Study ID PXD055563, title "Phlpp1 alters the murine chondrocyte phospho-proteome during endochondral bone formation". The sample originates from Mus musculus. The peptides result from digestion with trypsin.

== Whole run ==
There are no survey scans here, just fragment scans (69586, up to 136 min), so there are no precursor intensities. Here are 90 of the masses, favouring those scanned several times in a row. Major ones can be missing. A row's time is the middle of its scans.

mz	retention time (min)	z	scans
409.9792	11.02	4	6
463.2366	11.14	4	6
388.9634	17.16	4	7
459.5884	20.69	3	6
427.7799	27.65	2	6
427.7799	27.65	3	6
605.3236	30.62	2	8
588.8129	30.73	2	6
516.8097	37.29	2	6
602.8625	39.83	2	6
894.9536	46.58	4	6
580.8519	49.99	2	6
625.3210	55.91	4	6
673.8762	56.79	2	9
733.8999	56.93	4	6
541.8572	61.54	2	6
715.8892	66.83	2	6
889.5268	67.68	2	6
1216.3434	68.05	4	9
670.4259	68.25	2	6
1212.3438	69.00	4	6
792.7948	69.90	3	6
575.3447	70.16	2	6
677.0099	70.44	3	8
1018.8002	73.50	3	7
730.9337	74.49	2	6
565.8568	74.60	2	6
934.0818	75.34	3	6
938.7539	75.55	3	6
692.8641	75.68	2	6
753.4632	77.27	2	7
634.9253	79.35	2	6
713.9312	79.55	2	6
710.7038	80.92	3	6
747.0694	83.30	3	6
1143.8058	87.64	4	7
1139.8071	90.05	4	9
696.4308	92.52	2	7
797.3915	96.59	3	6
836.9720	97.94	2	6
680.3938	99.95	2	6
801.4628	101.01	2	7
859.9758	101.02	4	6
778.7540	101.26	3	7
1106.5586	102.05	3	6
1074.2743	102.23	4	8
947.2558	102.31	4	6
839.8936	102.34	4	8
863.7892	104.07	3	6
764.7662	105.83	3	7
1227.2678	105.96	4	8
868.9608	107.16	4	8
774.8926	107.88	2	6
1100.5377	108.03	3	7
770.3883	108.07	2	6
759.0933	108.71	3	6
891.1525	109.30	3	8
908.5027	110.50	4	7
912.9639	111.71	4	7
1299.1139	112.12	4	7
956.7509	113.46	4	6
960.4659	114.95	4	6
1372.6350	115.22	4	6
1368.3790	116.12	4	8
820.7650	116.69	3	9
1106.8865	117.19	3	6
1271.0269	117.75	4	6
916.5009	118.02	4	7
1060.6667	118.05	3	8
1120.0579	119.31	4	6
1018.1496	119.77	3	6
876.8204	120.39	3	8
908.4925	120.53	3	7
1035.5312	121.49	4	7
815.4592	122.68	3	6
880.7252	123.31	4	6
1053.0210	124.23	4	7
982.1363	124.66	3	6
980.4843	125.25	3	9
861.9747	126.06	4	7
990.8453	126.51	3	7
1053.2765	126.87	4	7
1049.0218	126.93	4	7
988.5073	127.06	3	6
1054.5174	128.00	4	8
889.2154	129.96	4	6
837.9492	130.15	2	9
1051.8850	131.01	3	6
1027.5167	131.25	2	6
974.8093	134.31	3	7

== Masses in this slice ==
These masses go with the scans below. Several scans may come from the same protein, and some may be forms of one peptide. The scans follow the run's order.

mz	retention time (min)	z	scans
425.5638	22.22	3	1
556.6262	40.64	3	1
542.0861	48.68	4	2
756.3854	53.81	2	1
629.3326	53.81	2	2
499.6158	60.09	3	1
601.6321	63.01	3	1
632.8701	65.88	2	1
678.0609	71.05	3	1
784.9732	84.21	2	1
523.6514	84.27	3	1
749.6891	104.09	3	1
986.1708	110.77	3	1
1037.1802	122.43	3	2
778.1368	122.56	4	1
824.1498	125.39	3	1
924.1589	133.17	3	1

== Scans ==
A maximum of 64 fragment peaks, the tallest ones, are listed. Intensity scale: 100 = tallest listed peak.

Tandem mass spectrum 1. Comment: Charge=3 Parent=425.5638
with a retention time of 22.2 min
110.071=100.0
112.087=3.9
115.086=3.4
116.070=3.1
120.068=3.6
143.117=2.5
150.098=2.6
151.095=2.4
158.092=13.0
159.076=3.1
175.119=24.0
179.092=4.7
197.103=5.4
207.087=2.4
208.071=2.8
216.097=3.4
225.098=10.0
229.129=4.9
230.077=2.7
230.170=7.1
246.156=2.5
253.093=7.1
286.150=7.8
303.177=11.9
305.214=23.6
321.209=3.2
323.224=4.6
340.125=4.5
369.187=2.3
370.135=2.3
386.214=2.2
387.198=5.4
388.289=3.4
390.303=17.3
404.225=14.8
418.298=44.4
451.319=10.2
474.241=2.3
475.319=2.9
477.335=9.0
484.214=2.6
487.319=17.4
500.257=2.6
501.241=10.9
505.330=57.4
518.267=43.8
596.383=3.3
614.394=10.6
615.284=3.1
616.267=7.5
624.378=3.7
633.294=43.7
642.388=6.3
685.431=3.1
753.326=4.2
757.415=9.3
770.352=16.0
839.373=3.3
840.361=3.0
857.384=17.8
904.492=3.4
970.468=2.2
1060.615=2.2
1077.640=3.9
What each peak is: 110.071 [imm(H)]; 112.087 [imm(R-NH3)]; 158.092 [y1-NH3]; 159.076 [internal TG]; 175.119 [y1]; 197.103 [internal SH-CO]; 207.087 [internal SH-H2O]; 216.097 [internal NT]; 225.098 [internal SH]; 229.129 [y2-NH3]; 230.077 [internal DN]; 246.156 [y2]; 253.093 [internal HD]; 286.150 [y3-NH3]; 303.177 [y3]; 305.214 [intact tag]; 340.125 [internal SHD]; 386.214 [y4-H2O]; 387.198 [y4-NH3]; 390.303 [a1]; 404.225 [y4]; 418.298 [b1]; 477.335 [a2]; 487.319 [b2-H2O]; 500.257 [y5-H2O]; 501.241 [y5-NH3]; 505.330 [b2]; 518.267 [y5]; 614.394 [a3]; 615.284 [y6-H2O]; 616.267 [y6-NH3]; 624.378 [b3-H2O]; 633.294 [y6]; 642.388 [b3]; 753.326 [y7-NH3]; 757.415 [b4]; 770.352 [y7]; 839.373 [y8-H2O]; 840.361 [y8-NH3]; 857.384 [y8]
Peptide call: [TMTpro]-LSHDNTGAR
Conf.: high, 99%

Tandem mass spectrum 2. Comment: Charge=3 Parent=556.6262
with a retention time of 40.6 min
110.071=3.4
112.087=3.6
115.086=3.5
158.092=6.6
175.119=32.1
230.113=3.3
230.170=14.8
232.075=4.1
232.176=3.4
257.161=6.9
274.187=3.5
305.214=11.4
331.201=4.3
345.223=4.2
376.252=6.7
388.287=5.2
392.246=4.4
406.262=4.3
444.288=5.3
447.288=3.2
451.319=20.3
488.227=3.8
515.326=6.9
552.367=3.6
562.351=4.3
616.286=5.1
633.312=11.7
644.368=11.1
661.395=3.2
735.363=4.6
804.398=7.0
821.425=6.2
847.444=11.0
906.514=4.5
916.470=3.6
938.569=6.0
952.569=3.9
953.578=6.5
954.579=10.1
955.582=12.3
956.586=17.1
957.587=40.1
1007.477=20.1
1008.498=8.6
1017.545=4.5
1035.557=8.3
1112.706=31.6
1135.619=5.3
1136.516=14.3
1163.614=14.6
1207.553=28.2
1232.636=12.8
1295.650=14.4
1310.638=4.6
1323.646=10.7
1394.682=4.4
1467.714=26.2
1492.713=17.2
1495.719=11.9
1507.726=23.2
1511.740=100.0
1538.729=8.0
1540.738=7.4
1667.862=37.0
What each peak is: 112.087 [imm(R-NH3)]; 158.092 [y1-NH3]; 175.119 [y1]; 257.161 [y2-NH3]; 274.187 [y2]; 305.214 [intact tag]; 331.201 [b3^2]; 345.223 [y3]; 488.227 [y4-NH3]; 515.326 [b2-NH3]; 616.286 [y5-NH3]; 633.312 [y5]; 644.368 [b3-NH3]; 661.395 [b3]; 804.398 [b4-NH3]; 821.425 [b4]; 847.444 [y7]; 1007.477 [y8]; 1017.545 [b6-H2O]; 1035.557 [b6]; 1135.619 [a7]; 1136.516 [y9]; 1163.614 [b7]; 1207.553 [y10]; 1295.650 [a8]; 1323.646 [b8]; 1394.682 [b9]; 1667.862 [p]
Peptide call: [TMTpro]-RAEC[Carbamidomethyl]LTQC[Carbamidomethyl]AVR
Conf.: high, 99%

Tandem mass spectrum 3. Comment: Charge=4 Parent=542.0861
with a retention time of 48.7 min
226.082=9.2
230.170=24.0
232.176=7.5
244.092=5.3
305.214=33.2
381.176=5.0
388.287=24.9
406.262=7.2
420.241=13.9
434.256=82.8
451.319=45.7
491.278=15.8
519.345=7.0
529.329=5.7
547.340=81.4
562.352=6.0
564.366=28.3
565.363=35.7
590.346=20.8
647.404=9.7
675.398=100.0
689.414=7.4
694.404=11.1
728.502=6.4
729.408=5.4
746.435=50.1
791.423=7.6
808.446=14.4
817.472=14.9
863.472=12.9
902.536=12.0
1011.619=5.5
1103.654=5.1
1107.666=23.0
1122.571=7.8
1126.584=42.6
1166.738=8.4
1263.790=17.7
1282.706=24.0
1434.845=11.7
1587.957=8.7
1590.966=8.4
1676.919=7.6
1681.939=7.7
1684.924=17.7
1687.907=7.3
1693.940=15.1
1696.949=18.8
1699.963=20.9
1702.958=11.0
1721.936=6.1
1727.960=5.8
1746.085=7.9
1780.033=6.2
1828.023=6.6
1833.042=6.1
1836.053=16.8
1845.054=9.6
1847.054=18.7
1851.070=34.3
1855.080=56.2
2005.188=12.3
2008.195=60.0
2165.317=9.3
What each peak is: 305.214 [intact tag]; 420.241 [b1]; 451.319 [y1]; 491.278 [b2]; 562.352 [a3]; 590.346 [b3]; 689.414 [b4]; 746.435 [b5]; 902.536 [b6]; 1166.738 [y5]; 1263.790 [y6]; 1282.706 [b10]; 1746.085 [y11]; 2165.317 [p]
Peptide call: [TMTpro]-DAVVGRPPADK[TMTpro]K[TMTpro]
Conf.: high, 99%

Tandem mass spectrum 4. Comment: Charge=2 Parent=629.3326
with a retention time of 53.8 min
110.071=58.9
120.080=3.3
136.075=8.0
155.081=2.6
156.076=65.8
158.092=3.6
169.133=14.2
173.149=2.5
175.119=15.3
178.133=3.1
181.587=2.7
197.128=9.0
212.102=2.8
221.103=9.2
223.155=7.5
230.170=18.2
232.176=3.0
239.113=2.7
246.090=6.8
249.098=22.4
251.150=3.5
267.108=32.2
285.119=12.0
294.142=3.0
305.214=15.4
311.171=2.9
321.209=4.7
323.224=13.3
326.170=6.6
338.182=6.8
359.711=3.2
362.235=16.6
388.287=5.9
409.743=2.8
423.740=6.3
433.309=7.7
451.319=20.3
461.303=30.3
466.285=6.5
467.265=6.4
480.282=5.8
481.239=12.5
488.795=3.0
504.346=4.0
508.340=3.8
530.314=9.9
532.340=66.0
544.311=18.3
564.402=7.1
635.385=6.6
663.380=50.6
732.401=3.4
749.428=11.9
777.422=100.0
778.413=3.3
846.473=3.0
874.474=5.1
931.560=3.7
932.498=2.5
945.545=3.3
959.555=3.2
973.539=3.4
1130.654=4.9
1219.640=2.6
What each peak is: 110.071 [imm(H)]; 156.076 [y1]; 169.133 [internal PV-CO]; 197.128 [internal PV]; 212.102 [internal NP]; 246.090 [internal MN]; 267.108 [y2-H2O]; 285.119 [y2]; 305.214 [intact tag]; 311.171 [internal NPV]; 326.170 [internal PVE]; 362.235 [b1]; 433.309 [a2]; 461.303 [b2]; 481.239 [y4]; 504.346 [a3]; 532.340 [b3]; 635.385 [a4]; 663.380 [b4]; 749.428 [a5]; 777.422 [b5]; 874.474 [b6]; 945.545 [a7]; 973.539 [b7]
Peptide call: [TMTpro]-GVAMNPVEH
Conf.: high, 99%

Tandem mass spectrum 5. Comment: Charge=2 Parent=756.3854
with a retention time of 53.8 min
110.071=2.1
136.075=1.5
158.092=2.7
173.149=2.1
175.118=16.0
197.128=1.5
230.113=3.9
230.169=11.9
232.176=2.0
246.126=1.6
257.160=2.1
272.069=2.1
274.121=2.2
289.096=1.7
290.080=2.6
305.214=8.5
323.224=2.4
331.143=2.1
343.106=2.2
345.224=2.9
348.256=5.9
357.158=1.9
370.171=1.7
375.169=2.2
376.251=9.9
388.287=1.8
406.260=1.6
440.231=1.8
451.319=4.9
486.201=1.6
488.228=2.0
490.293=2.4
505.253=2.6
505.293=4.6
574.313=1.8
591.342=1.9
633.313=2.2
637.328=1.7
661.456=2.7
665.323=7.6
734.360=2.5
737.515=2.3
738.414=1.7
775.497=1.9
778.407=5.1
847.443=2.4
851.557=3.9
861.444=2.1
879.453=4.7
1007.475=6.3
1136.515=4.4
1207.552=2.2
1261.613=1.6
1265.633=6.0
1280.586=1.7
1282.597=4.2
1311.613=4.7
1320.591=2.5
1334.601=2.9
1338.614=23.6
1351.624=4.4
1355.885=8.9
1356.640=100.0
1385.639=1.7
Compared with scan 2, this peptide measures about 156.10 Da lighter. Shared peaks include scan 2's y1, y3, y5, y7, y8 and y9. Shifted by that mass: scan 2's b3 to 505.293 (b2 here), b4 to 665.323 (b3 here), b6 to 879.453 (b5 here).
What each peak is: 158.092 [y1-NH3]; 175.118 [y1]; 257.160 [y2-NH3]; 305.214 [intact tag]; 331.143 [internal C[Carbamidomethyl]AV]; 345.224 [y3]; 348.256 [a1]; 357.158 [internal C[Carbamidomethyl]LT-H2O]; 375.169 [internal C[Carbamidomethyl]LT]; 376.251 [b1]; 488.228 [y4-NH3]; 505.253 [y4]; 505.293 [b2]; 633.313 [y5]; 637.328 [a3]; 665.323 [b3]; 734.360 [y6]; 778.407 [b4]; 847.443 [y7]; 861.444 [b5-H2O]; 879.453 [b5]; 1007.475 [y8]; 1136.515 [y9]
Peptide call: [TMTpro]-AEC[Carbamidomethyl]LTQC[Carbamidomethyl]AVR
Conf.: high, 99%

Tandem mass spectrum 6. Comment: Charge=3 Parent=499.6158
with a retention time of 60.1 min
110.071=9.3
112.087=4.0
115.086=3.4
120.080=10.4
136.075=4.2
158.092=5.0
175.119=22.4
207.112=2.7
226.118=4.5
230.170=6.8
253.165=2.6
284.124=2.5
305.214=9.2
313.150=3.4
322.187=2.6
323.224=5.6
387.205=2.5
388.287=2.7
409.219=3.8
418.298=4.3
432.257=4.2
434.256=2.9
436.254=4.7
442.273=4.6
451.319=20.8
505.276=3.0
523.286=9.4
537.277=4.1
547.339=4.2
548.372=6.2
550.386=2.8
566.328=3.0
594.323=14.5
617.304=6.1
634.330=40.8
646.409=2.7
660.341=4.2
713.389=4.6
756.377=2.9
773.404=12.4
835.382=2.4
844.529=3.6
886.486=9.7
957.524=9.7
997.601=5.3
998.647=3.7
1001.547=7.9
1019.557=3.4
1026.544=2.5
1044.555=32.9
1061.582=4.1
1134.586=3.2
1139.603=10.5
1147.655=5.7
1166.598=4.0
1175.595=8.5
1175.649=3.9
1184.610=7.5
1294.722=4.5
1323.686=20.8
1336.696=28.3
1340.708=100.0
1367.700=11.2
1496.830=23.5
What each peak is: 112.087 [imm(R-NH3)]; 120.080 [imm(F)]; 158.092 [y1-NH3]; 175.119 [y1]; 305.214 [intact tag]; 313.150 [internal PQS]; 322.187 [y2]; 387.205 [y6-NH3^2]; 409.219 [y3]; 432.257 [b5^2]; 436.254 [b1]; 505.276 [b2-H2O]; 523.286 [b2]; 537.277 [y4]; 566.328 [a3]; 594.323 [b3]; 617.304 [y5-NH3]; 634.330 [y5]; 773.404 [y6-NH3]; 886.486 [y7-NH3]; 957.524 [y8-NH3]; 1044.555 [y9-NH3]; 1061.582 [y9]; 1147.655 [a8]; 1175.649 [b8]; 1496.830 [p]
Peptide call: [TMTpro]-MSAIRPQSFR
Conf.: high, 99%

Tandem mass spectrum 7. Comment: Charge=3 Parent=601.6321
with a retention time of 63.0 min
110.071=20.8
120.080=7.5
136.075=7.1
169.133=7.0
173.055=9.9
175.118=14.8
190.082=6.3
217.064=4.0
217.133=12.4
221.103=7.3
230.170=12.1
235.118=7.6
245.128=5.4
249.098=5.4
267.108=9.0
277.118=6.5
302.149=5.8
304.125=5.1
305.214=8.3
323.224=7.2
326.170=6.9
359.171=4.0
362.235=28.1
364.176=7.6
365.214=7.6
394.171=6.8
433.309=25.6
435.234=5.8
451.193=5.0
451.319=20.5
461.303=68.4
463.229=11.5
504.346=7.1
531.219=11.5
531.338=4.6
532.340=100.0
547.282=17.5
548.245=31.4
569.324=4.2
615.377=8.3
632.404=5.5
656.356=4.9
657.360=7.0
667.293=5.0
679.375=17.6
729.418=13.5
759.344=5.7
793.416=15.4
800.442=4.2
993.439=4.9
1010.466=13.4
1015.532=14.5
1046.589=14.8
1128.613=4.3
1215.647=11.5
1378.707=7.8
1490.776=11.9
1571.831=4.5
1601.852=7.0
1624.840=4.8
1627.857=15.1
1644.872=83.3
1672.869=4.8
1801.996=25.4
Against scan 4, the neutral mass is about 545.22 Da heavier. Shared peaks include scan 4's b1, b2 and b3.
What each peak is: 110.071 [imm(H)]; 120.080 [imm(F)]; 173.055 [y2-NH3]; 190.082 [y2]; 217.133 [internal PF-CO]; 235.118 [internal HP]; 245.128 [internal PF]; 249.098 [internal EH-H2O]; 267.108 [internal EH]; 302.149 [internal PFG]; 304.125 [y4]; 305.214 [intact tag]; 326.170 [internal PVE]; 359.171 [internal PFGG]; 362.235 [b1]; 433.309 [a2]; 451.193 [y5]; 461.303 [b2]; 463.229 [internal PVEH]; 504.346 [a3]; 531.219 [y6-NH3]; 532.340 [b3]; 548.245 [y6]; 615.377 [b4-CH4SO]; 679.375 [b4]; 729.418 [b5-CH4SO]; 793.416 [b5]; 993.439 [y10-NH3]; 1010.466 [y10]
Peptide call: [TMTpro]-GVAM[Oxidation]NPVEHPFGGGN
Conf.: high, 99%

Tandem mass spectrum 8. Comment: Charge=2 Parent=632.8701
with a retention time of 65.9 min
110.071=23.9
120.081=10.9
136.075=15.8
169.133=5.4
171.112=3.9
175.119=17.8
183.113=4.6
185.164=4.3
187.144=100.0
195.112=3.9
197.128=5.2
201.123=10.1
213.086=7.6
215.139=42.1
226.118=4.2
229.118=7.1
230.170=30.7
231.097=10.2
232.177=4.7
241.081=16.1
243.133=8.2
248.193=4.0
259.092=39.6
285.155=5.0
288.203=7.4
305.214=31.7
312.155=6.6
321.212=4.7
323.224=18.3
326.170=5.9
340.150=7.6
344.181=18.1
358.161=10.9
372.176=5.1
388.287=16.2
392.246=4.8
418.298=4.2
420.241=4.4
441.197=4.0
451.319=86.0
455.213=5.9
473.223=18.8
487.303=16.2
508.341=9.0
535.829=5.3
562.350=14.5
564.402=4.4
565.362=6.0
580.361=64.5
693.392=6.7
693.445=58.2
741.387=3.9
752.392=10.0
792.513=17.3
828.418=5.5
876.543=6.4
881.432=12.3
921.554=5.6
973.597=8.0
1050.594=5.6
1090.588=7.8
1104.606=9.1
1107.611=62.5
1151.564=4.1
What each peak is: 187.144 [a2]; 197.128 [b2-H2O]; 201.123 [internal EV-CO]; 215.139 [b2]; 229.118 [internal EV]; 231.097 [internal EE-CO]; 241.081 [internal EE-H2O]; 243.133 [internal IE]; 259.092 [internal EE]; 305.214 [intact tag]; 326.170 [b3-H2O]; 340.150 [internal EEV-H2O]; 344.181 [b3]; 358.161 [internal EEV]; 372.176 [internal IEE]; 451.319 [y1]; 455.213 [b4-H2O]; 473.223 [b4]; 562.350 [y2-H2O]; 580.361 [y2]; 693.445 [y3]; 792.513 [y4]; 921.554 [y5]; 1050.594 [y6]
Peptide call: TIEEVIEK[TMTpro]
Conf.: fairly high, 90%
Other contenders: TLEEVLEK[TMTpro], very low, 10%

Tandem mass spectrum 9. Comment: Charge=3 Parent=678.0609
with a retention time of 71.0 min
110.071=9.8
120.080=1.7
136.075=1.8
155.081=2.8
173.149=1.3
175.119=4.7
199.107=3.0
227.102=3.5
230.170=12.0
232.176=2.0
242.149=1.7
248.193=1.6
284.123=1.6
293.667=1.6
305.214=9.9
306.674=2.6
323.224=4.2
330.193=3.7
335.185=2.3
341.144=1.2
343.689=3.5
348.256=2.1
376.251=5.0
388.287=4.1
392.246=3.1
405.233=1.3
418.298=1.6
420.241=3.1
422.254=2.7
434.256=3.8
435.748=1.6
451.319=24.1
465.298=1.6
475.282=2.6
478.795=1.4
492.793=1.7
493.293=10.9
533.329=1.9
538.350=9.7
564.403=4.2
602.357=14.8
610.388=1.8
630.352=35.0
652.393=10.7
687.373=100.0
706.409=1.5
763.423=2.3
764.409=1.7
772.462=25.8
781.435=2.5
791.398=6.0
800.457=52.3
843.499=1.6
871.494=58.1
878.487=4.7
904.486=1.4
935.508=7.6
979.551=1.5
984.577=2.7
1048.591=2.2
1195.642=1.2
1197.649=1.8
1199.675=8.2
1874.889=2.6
What each peak is: 110.071 [imm(H)]; 155.081 [internal GP]; 199.107 [internal PE-CO]; 227.102 [internal PE]; 242.149 [internal GLA]; 284.123 [internal GPE]; 305.214 [intact tag]; 306.674 [b3-H2O^2]; 335.185 [b4-H2O^2]; 341.144 [internal PEN]; 392.246 [b1]; 451.319 [y1]; 465.298 [a2]; 475.282 [b2-H2O]; 492.793 [b7^2]; 493.293 [b2]; 538.350 [y2]; 602.357 [a3]; 630.352 [b3]; 652.393 [y3]; 687.373 [b4]; 763.423 [y4-H2O]; 764.409 [y4-NH3]; 772.462 [a5]; 781.435 [y4]; 800.457 [b5]; 843.499 [a6]; 871.494 [b6]; 878.487 [y5]; 935.508 [y6]; 984.577 [b7]; 1048.591 [y7]
Peptide call: [TMTpro]-STHGLAILGPENSK[TMTpro]
Conf.: high, 99%

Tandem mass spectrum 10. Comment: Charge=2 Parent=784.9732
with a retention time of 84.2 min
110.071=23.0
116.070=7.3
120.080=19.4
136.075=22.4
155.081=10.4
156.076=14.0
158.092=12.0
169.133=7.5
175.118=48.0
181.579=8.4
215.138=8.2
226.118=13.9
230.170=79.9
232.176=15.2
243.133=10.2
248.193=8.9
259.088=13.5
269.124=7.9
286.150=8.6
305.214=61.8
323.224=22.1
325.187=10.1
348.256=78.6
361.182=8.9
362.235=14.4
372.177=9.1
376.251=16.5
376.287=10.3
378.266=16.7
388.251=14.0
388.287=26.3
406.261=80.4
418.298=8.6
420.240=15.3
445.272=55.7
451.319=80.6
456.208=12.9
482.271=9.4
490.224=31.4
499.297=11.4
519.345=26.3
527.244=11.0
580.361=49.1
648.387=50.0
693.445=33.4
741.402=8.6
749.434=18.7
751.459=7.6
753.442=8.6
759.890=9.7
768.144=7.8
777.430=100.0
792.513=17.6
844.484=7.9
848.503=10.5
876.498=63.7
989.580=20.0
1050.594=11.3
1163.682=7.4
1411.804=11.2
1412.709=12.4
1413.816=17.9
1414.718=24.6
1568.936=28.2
Against scan 8, the neutral mass is about 304.21 Da heavier. The peaks in common include scan 8's y1, y2, y3, y4 and y6. Moved by the same mass: scan 8's b2 to 519.345, b3 to 648.387, b4 to 777.430.
What each peak is: 305.214 [intact tag]; 372.177 [internal IEE]; 378.266 [a1]; 388.251 [y4-NH3^2]; 406.261 [b1]; 451.319 [y1]; 519.345 [b2]; 580.361 [y2]; 648.387 [b3]; 693.445 [y3]; 749.434 [a4]; 777.430 [b4]; 792.513 [y4]; 848.503 [a5]; 876.498 [b5]; 989.580 [b6]; 1050.594 [y6]; 1163.682 [y7]; 1568.936 [p]
Peptide call: [TMTpro]-TIEEVIEK[TMTpro]
Conf.: fairly high, 95%

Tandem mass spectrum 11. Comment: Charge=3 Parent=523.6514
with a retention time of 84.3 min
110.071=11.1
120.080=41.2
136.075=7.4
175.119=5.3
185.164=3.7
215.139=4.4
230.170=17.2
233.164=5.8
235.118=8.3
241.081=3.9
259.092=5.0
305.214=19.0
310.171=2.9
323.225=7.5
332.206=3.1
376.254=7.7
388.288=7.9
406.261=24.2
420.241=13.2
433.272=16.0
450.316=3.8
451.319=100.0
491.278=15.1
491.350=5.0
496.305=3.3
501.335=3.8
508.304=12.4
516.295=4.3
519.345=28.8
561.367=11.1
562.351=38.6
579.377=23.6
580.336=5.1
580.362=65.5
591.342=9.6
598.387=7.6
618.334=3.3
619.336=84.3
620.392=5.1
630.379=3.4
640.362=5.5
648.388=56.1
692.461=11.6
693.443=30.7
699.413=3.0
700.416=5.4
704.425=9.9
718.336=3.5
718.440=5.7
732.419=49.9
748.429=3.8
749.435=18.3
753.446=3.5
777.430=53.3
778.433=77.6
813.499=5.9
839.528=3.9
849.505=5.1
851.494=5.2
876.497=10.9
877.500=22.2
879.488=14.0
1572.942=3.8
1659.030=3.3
The same neutral mass as scan 10, in a different charge state and at about the same time. Shared peaks include that scan's b1, b2, b3, b4, b5, y1, y2 and y3.
What each peak is: 241.081 [internal EE-H2O]; 259.092 [internal EE]; 305.214 [intact tag]; 406.261 [b1]; 451.319 [y1]; 491.350 [a2]; 501.335 [b2-H2O]; 519.345 [b2]; 562.351 [y2-H2O]; 580.362 [y2]; 620.392 [a3]; 630.379 [b3-H2O]; 648.388 [b3]; 693.443 [y3]; 749.435 [a4]; 777.430 [b4]; 876.497 [b5]
Peptide call: [TMTpro]-TIEEVIEK[TMTpro]
Conf.: fairly high, 95%

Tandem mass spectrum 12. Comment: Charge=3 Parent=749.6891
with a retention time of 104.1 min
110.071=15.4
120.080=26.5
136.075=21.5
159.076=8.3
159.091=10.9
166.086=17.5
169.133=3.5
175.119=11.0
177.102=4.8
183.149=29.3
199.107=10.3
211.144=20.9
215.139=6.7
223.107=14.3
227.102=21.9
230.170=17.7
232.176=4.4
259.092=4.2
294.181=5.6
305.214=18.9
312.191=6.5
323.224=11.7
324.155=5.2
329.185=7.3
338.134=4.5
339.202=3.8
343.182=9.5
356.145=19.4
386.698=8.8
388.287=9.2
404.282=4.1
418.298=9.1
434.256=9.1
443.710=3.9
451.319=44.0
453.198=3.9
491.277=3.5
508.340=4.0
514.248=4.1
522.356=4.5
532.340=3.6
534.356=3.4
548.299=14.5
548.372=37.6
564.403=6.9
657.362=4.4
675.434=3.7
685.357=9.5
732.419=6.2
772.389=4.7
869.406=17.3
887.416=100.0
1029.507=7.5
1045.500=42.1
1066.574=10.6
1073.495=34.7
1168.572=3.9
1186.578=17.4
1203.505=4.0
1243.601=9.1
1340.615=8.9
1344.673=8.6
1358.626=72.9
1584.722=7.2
What each peak is: 110.071 [imm(H)]; 120.080 [imm(F)]; 159.076 [internal TG]; 159.091 [imm(W)]; 166.086 [y1]; 183.149 [internal PL-CO]; 199.107 [internal PE-CO]; 211.144 [internal PL]; 215.139 [internal LT]; 223.107 [y2]; 227.102 [internal PE]; 259.092 [internal EE]; 294.181 [internal PLT-H2O]; 305.214 [intact tag]; 312.191 [internal PLT]; 324.155 [y3]; 338.134 [internal PEE-H2O]; 343.182 [b4^2]; 356.145 [internal PEE]; 386.698 [b5^2]; 434.256 [b1]; 453.198 [internal PEEP]; 491.277 [b2]; 548.299 [b3]; 657.362 [a4]; 685.357 [b4]; 772.389 [b5]; 869.406 [b6-H2O]; 887.416 [b6]; 1045.500 [a7]; 1073.495 [b7]; 1168.572 [b8-H2O]; 1186.578 [b8]; 1243.601 [b9]; 1340.615 [b10-H2O]; 1358.626 [b10]; 1584.722 [b12]
Peptide call: [TMTpro]-EGGHSDWLGDPEEPLTGF
Conf.: high, 99%

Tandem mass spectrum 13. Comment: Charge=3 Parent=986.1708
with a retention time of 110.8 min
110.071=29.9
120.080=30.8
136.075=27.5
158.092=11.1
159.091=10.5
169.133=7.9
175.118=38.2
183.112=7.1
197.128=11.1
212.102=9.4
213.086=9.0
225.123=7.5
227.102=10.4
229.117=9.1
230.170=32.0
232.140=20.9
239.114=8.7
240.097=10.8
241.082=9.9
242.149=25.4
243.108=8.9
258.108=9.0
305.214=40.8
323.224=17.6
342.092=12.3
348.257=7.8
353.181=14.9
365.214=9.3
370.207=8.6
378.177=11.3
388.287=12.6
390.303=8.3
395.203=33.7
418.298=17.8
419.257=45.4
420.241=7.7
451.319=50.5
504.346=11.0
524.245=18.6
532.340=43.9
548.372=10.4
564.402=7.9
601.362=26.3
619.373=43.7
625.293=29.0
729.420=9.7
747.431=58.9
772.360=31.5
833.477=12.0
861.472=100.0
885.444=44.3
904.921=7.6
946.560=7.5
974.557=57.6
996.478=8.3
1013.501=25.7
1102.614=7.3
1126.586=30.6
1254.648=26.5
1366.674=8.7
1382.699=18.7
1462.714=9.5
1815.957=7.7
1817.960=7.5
What each peak is: 120.080 [imm(F)]; 136.075 [imm(Y)]; 158.092 [y1-NH3]; 175.118 [y1]; 229.117 [internal DL]; 232.140 [y2]; 240.097 [internal QE-H2O]; 242.149 [internal IQ]; 243.108 [internal QN]; 258.108 [internal QE]; 305.214 [intact tag]; 370.207 [internal LQQ]; 378.177 [y3-NH3]; 395.203 [y3]; 419.257 [b1]; 504.346 [a2]; 524.245 [y4]; 532.340 [b2]; 601.362 [b3-H2O]; 619.373 [b3]; 625.293 [y5]; 729.420 [b4-H2O]; 747.431 [b4]; 772.360 [y6]; 833.477 [a5]; 861.472 [b5]; 885.444 [y7]; 946.560 [a6]; 974.557 [b6]; 996.478 [y8-NH3]; 1013.501 [y8]; 1102.614 [b7]; 1126.586 [y9]; 1254.648 [y10]; 1382.699 [y11]
Peptide call: [TMTpro]-NLSQNIQEDDLQQLQLFTEYGR
Conf.: high, 99%

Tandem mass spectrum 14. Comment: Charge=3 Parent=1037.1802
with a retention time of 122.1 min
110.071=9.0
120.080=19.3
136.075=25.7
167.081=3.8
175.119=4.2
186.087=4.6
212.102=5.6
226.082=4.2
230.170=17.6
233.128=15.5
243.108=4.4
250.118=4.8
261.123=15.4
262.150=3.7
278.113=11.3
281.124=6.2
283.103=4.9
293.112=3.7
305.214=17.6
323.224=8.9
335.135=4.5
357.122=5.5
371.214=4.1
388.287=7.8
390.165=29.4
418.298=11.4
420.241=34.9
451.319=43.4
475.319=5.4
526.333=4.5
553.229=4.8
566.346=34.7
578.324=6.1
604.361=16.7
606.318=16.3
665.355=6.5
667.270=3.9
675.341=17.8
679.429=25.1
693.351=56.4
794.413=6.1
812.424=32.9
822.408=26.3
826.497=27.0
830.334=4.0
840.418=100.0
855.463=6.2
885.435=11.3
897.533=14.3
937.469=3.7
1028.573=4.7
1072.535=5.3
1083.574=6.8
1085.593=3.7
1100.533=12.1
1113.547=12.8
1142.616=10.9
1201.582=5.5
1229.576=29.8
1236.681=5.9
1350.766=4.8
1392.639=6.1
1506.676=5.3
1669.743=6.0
What each peak is: 120.080 [imm(F)]; 136.075 [imm(Y)]; 186.087 [internal QG]; 233.128 [internal PY-CO]; 243.108 [internal QGG]; 250.118 [internal YN-CO]; 261.123 [internal PY]; 278.113 [internal YN]; 293.112 [internal YE]; 305.214 [intact tag]; 335.135 [internal NYG]; 390.165 [internal PYE]; 420.241 [b1]; 451.319 [y1]; 553.229 [internal PYEY]; 566.346 [y2]; 578.324 [a2]; 606.318 [b2]; 665.355 [a3]; 667.270 [internal PYEYN]; 675.341 [b3-H2O]; 679.429 [y3]; 693.351 [b3]; 812.424 [a4]; 822.408 [b4-H2O]; 826.497 [y4]; 830.334 [internal PYEYNY]; 840.418 [b4]; 897.533 [y5]; 937.469 [b5]; 1028.573 [y6]; 1072.535 [a6]; 1085.593 [y7]; 1100.533 [b6]; 1142.616 [y8]; 1201.582 [a7]; 1229.576 [b7]; 1392.639 [b8]; 1506.676 [b9]; 1669.743 [b10]
Peptide call: [TMTpro]-DWSFPYEYNYGLQGGMAFLDK[TMTpro]
Conf.: high, 99%

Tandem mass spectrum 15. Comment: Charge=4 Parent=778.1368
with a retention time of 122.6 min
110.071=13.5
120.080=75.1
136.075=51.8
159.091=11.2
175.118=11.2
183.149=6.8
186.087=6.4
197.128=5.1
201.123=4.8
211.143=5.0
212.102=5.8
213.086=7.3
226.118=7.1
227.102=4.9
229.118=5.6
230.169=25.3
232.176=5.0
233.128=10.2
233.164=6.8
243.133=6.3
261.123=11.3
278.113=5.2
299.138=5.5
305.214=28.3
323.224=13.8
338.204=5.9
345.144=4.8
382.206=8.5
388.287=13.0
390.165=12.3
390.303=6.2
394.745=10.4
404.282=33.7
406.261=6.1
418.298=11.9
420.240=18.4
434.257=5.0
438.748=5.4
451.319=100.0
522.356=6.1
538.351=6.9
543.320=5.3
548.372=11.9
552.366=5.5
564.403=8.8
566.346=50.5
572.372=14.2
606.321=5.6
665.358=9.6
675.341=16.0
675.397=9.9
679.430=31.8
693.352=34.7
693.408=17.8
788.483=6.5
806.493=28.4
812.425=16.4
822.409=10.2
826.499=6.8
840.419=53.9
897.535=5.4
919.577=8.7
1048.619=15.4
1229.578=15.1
Same neutral mass as scan 14, at another charge and at about the same time. Shared peaks include scan 14's b3, b4, b7, y1, y2, y3, y4 and y5.
What each peak is: 120.080 [imm(F)]; 136.075 [imm(Y)]; 159.091 [imm(W)]; 186.087 [internal QG]; 201.123 [internal LD-CO]; 229.118 [internal LD]; 233.128 [internal PY-CO]; 261.123 [internal PY]; 278.113 [internal YN]; 305.214 [intact tag]; 390.165 [internal PYE]; 420.240 [b1]; 451.319 [y1]; 566.346 [y2]; 606.321 [b2]; 665.358 [a3]; 675.341 [b3-H2O]; 679.430 [y3]; 693.352 [b3]; 812.425 [a4]; 822.409 [b4-H2O]; 826.499 [y4]; 840.419 [b4]; 897.535 [y5]; 1229.578 [b7]
Peptide call: [TMTpro]-DWSFPYEYNYGLQGGMAFLDK[TMTpro]
Conf.: high, 99%

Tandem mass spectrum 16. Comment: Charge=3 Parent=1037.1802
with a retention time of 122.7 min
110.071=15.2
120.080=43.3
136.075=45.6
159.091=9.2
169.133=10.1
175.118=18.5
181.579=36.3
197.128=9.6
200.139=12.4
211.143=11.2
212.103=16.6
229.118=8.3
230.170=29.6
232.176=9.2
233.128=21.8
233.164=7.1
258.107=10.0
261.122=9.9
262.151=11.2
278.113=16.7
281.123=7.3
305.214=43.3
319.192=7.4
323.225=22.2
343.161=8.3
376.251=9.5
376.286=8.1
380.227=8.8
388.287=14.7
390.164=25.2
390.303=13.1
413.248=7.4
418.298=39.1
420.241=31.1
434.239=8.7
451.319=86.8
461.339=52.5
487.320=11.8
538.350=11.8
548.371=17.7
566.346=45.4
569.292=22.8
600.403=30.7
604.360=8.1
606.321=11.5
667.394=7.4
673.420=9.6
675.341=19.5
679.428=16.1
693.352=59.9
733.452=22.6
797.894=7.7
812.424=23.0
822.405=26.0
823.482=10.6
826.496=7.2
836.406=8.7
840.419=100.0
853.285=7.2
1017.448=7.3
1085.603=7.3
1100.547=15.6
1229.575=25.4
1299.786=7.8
Same precursor as scan 14. Recurring here: that scan's b4, b6, b7, y1, y2, y3, y4 and y7.
What each peak is: 120.080 [imm(F)]; 136.075 [imm(Y)]; 159.091 [imm(W)]; 229.118 [internal LD]; 233.128 [internal PY-CO]; 261.122 [internal PY]; 278.113 [internal YN]; 305.214 [intact tag]; 390.164 [internal PYE]; 420.241 [b1]; 451.319 [y1]; 566.346 [y2]; 606.321 [b2]; 675.341 [b3-H2O]; 679.428 [y3]; 693.352 [b3]; 812.424 [a4]; 822.405 [b4-H2O]; 826.496 [y4]; 840.419 [b4]; 1085.603 [y7]; 1100.547 [b6]; 1229.575 [b7]
Peptide call: [TMTpro]-DWSFPYEYNYGLQGGMAFLDK[TMTpro]
Conf.: high, 99%

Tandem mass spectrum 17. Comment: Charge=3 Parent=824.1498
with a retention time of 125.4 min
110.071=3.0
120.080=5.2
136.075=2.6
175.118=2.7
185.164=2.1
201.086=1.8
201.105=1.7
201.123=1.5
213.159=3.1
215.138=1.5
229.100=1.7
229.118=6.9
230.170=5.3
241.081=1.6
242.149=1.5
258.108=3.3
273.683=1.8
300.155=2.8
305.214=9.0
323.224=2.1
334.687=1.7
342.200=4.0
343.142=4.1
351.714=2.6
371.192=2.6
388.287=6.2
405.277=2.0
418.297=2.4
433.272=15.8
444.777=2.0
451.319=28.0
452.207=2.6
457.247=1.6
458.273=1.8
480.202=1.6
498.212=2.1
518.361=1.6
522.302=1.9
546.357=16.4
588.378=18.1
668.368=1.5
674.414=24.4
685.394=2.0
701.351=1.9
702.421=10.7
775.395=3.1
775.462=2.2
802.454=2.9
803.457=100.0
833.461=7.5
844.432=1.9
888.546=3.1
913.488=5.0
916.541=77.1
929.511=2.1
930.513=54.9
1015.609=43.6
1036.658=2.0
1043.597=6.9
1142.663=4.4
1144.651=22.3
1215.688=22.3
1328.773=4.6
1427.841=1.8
What each peak is: 110.071 [imm(H)]; 185.164 [internal LV-CO]; 201.086 [internal EA]; 201.105 [internal PM-CO]; 201.123 [internal VE-CO]; 213.159 [internal LV]; 229.100 [internal PM]; 229.118 [internal VE]; 242.149 [internal IQ]; 258.108 [internal QE]; 300.155 [internal VEA]; 305.214 [intact tag]; 342.200 [internal ELV]; 343.142 [internal PMN]; 351.714 [y3^2]; 371.192 [internal IQE]; 405.277 [a1]; 433.272 [b1]; 451.319 [y1]; 457.247 [y5-NH3^2]; 480.202 [internal PMNH]; 518.361 [a2]; 522.302 [y6^2]; 546.357 [b2]; 588.378 [y2]; 674.414 [b3]; 685.394 [y3-NH3]; 702.421 [y3]; 775.462 [a4]; 803.457 [b4]; 833.461 [y4]; 888.546 [a5]; 913.488 [y5-NH3]; 916.541 [b5]; 930.513 [y5]; 1015.609 [b6]; 1043.597 [y6]; 1142.663 [y7]; 1144.651 [b7]; 1215.688 [b8]; 1328.773 [b9]; 1427.841 [b10]
Peptide call: [TMTpro]-QIQELVEAIVLPMNHK[TMTpro]
Conf.: high, 99%

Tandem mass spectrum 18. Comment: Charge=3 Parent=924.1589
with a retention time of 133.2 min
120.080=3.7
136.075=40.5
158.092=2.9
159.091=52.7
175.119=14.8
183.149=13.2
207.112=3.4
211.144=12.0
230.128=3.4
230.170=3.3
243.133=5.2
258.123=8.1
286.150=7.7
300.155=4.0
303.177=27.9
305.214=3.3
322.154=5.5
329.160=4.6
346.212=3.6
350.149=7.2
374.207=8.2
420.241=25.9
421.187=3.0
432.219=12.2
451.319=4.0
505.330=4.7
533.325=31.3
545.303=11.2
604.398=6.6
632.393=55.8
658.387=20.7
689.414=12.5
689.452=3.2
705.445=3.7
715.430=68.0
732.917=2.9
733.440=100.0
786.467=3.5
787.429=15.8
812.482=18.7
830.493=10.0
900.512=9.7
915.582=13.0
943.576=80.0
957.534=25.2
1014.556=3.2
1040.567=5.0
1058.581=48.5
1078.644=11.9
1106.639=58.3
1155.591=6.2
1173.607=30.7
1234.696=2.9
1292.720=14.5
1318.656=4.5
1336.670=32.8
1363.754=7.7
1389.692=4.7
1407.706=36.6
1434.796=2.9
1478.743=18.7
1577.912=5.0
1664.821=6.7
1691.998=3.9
What each peak is: 136.075 [imm(Y)]; 158.092 [y1-NH3]; 159.091 [imm(W)]; 175.119 [y1]; 183.149 [internal PL-CO]; 211.144 [internal PL]; 230.128 [internal WA-CO]; 243.133 [internal LE]; 258.123 [internal WA]; 286.150 [y2-NH3]; 300.155 [internal GLE]; 303.177 [y2]; 305.214 [intact tag]; 322.154 [internal YW-CO]; 329.160 [internal WAA]; 350.149 [internal YW]; 374.207 [internal PLY]; 420.241 [b1]; 421.187 [internal YWA]; 432.219 [y3]; 505.330 [a2]; 533.325 [b2]; 545.303 [y4]; 604.398 [a3]; 632.393 [b3]; 658.387 [y5]; 705.445 [a4]; 715.430 [b4-H2O]; 733.440 [b4]; 787.429 [y6]; 812.482 [b5-H2O]; 830.493 [b5]; 900.512 [y7]; 915.582 [a6]; 943.576 [b6]; 957.534 [y8]; 1040.567 [y9-H2O]; 1058.581 [y9]; 1078.644 [a7]; 1106.639 [b7]; 1155.591 [y10-H2O]; 1173.607 [y10]; 1292.720 [b8]; 1318.656 [y11-H2O]; 1336.670 [y11]; 1363.754 [b9]; 1389.692 [y12-H2O]; 1407.706 [y12]; 1434.796 [b10]; 1478.743 [y13]; 1664.821 [y14]
Peptide call: [TMTpro]-DLVTPLYWAAYDTGLELLEQR
Conf.: high, 99%

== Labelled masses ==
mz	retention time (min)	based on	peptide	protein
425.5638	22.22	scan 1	[TMTpro]-LSHDNTGAR	Pitrm1
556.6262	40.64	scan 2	[TMTpro]-RAEC[Carbamidomethyl]LTQC[Carbamidomethyl]AVR	P3h3
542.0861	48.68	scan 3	[TMTpro]-DAVVGRPPADK[TMTpro]K[TMTpro]	Atl3
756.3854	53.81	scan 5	[TMTpro]-AEC[Carbamidomethyl]LTQC[Carbamidomethyl]AVR	P3h3
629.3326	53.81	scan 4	[TMTpro]-GVAMNPVEH	Rpl8
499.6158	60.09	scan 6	[TMTpro]-MSAIRPQSFR	P3h3
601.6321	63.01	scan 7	[TMTpro]-GVAM[Oxidation]NPVEHPFGGGN	Rpl8
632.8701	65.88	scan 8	TIEEVIEK[TMTpro]	Pitrm1 (or a close relative)
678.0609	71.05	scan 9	[TMTpro]-STHGLAILGPENSK[TMTpro]	Pitrm1
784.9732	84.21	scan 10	[TMTpro]-TIEEVIEK[TMTpro]	Pitrm1 (or a close relative)
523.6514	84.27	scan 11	[TMTpro]-TIEEVIEK[TMTpro]	Pitrm1 (or a close relative)
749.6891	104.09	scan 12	[TMTpro]-EGGHSDWLGDPEEPLTGF	Atl3
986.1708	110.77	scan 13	[TMTpro]-NLSQNIQEDDLQQLQLFTEYGR	Atl3
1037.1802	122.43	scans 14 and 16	[TMTpro]-DWSFPYEYNYGLQGGMAFLDK[TMTpro]	Atl3
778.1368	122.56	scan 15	[TMTpro]-DWSFPYEYNYGLQGGMAFLDK[TMTpro]	Atl3
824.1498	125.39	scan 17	[TMTpro]-QIQELVEAIVLPMNHK[TMTpro]	Psmc3
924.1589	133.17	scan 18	[TMTpro]-DLVTPLYWAAYDTGLELLEQR	P3h3

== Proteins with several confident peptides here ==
- Scans 1, 8, 9, 10 and 11: 3 peptides of Presequence protease, mitochondrial (Pitrm1, Q8K411). These scans cover residues 67-75, 411-418 and 1013-1026 of its 1036 residues. 1 of the peptides could also come from a close relative.
- Scans 2, 5, 6 and 18: 4 peptides of Prolyl 3-hydroxylase 3 (P3h3, Q8CG70). These scans cover residues 119-129 and 198-228 of its 732 residues.
- Scans 3, 12, 13, 14, 15 and 16: 4 peptides of Atlastin-3 (Atl3, Q91YH5). These scans cover residues 89-106, 173-194, 214-234 and 528-539 of its 541 residues.
- Scans 4 and 7: 2 peptides of Large ribosomal subunit protein uL2 (Rpl8, P62918). These scans cover residues 201-215 of its 257 residues.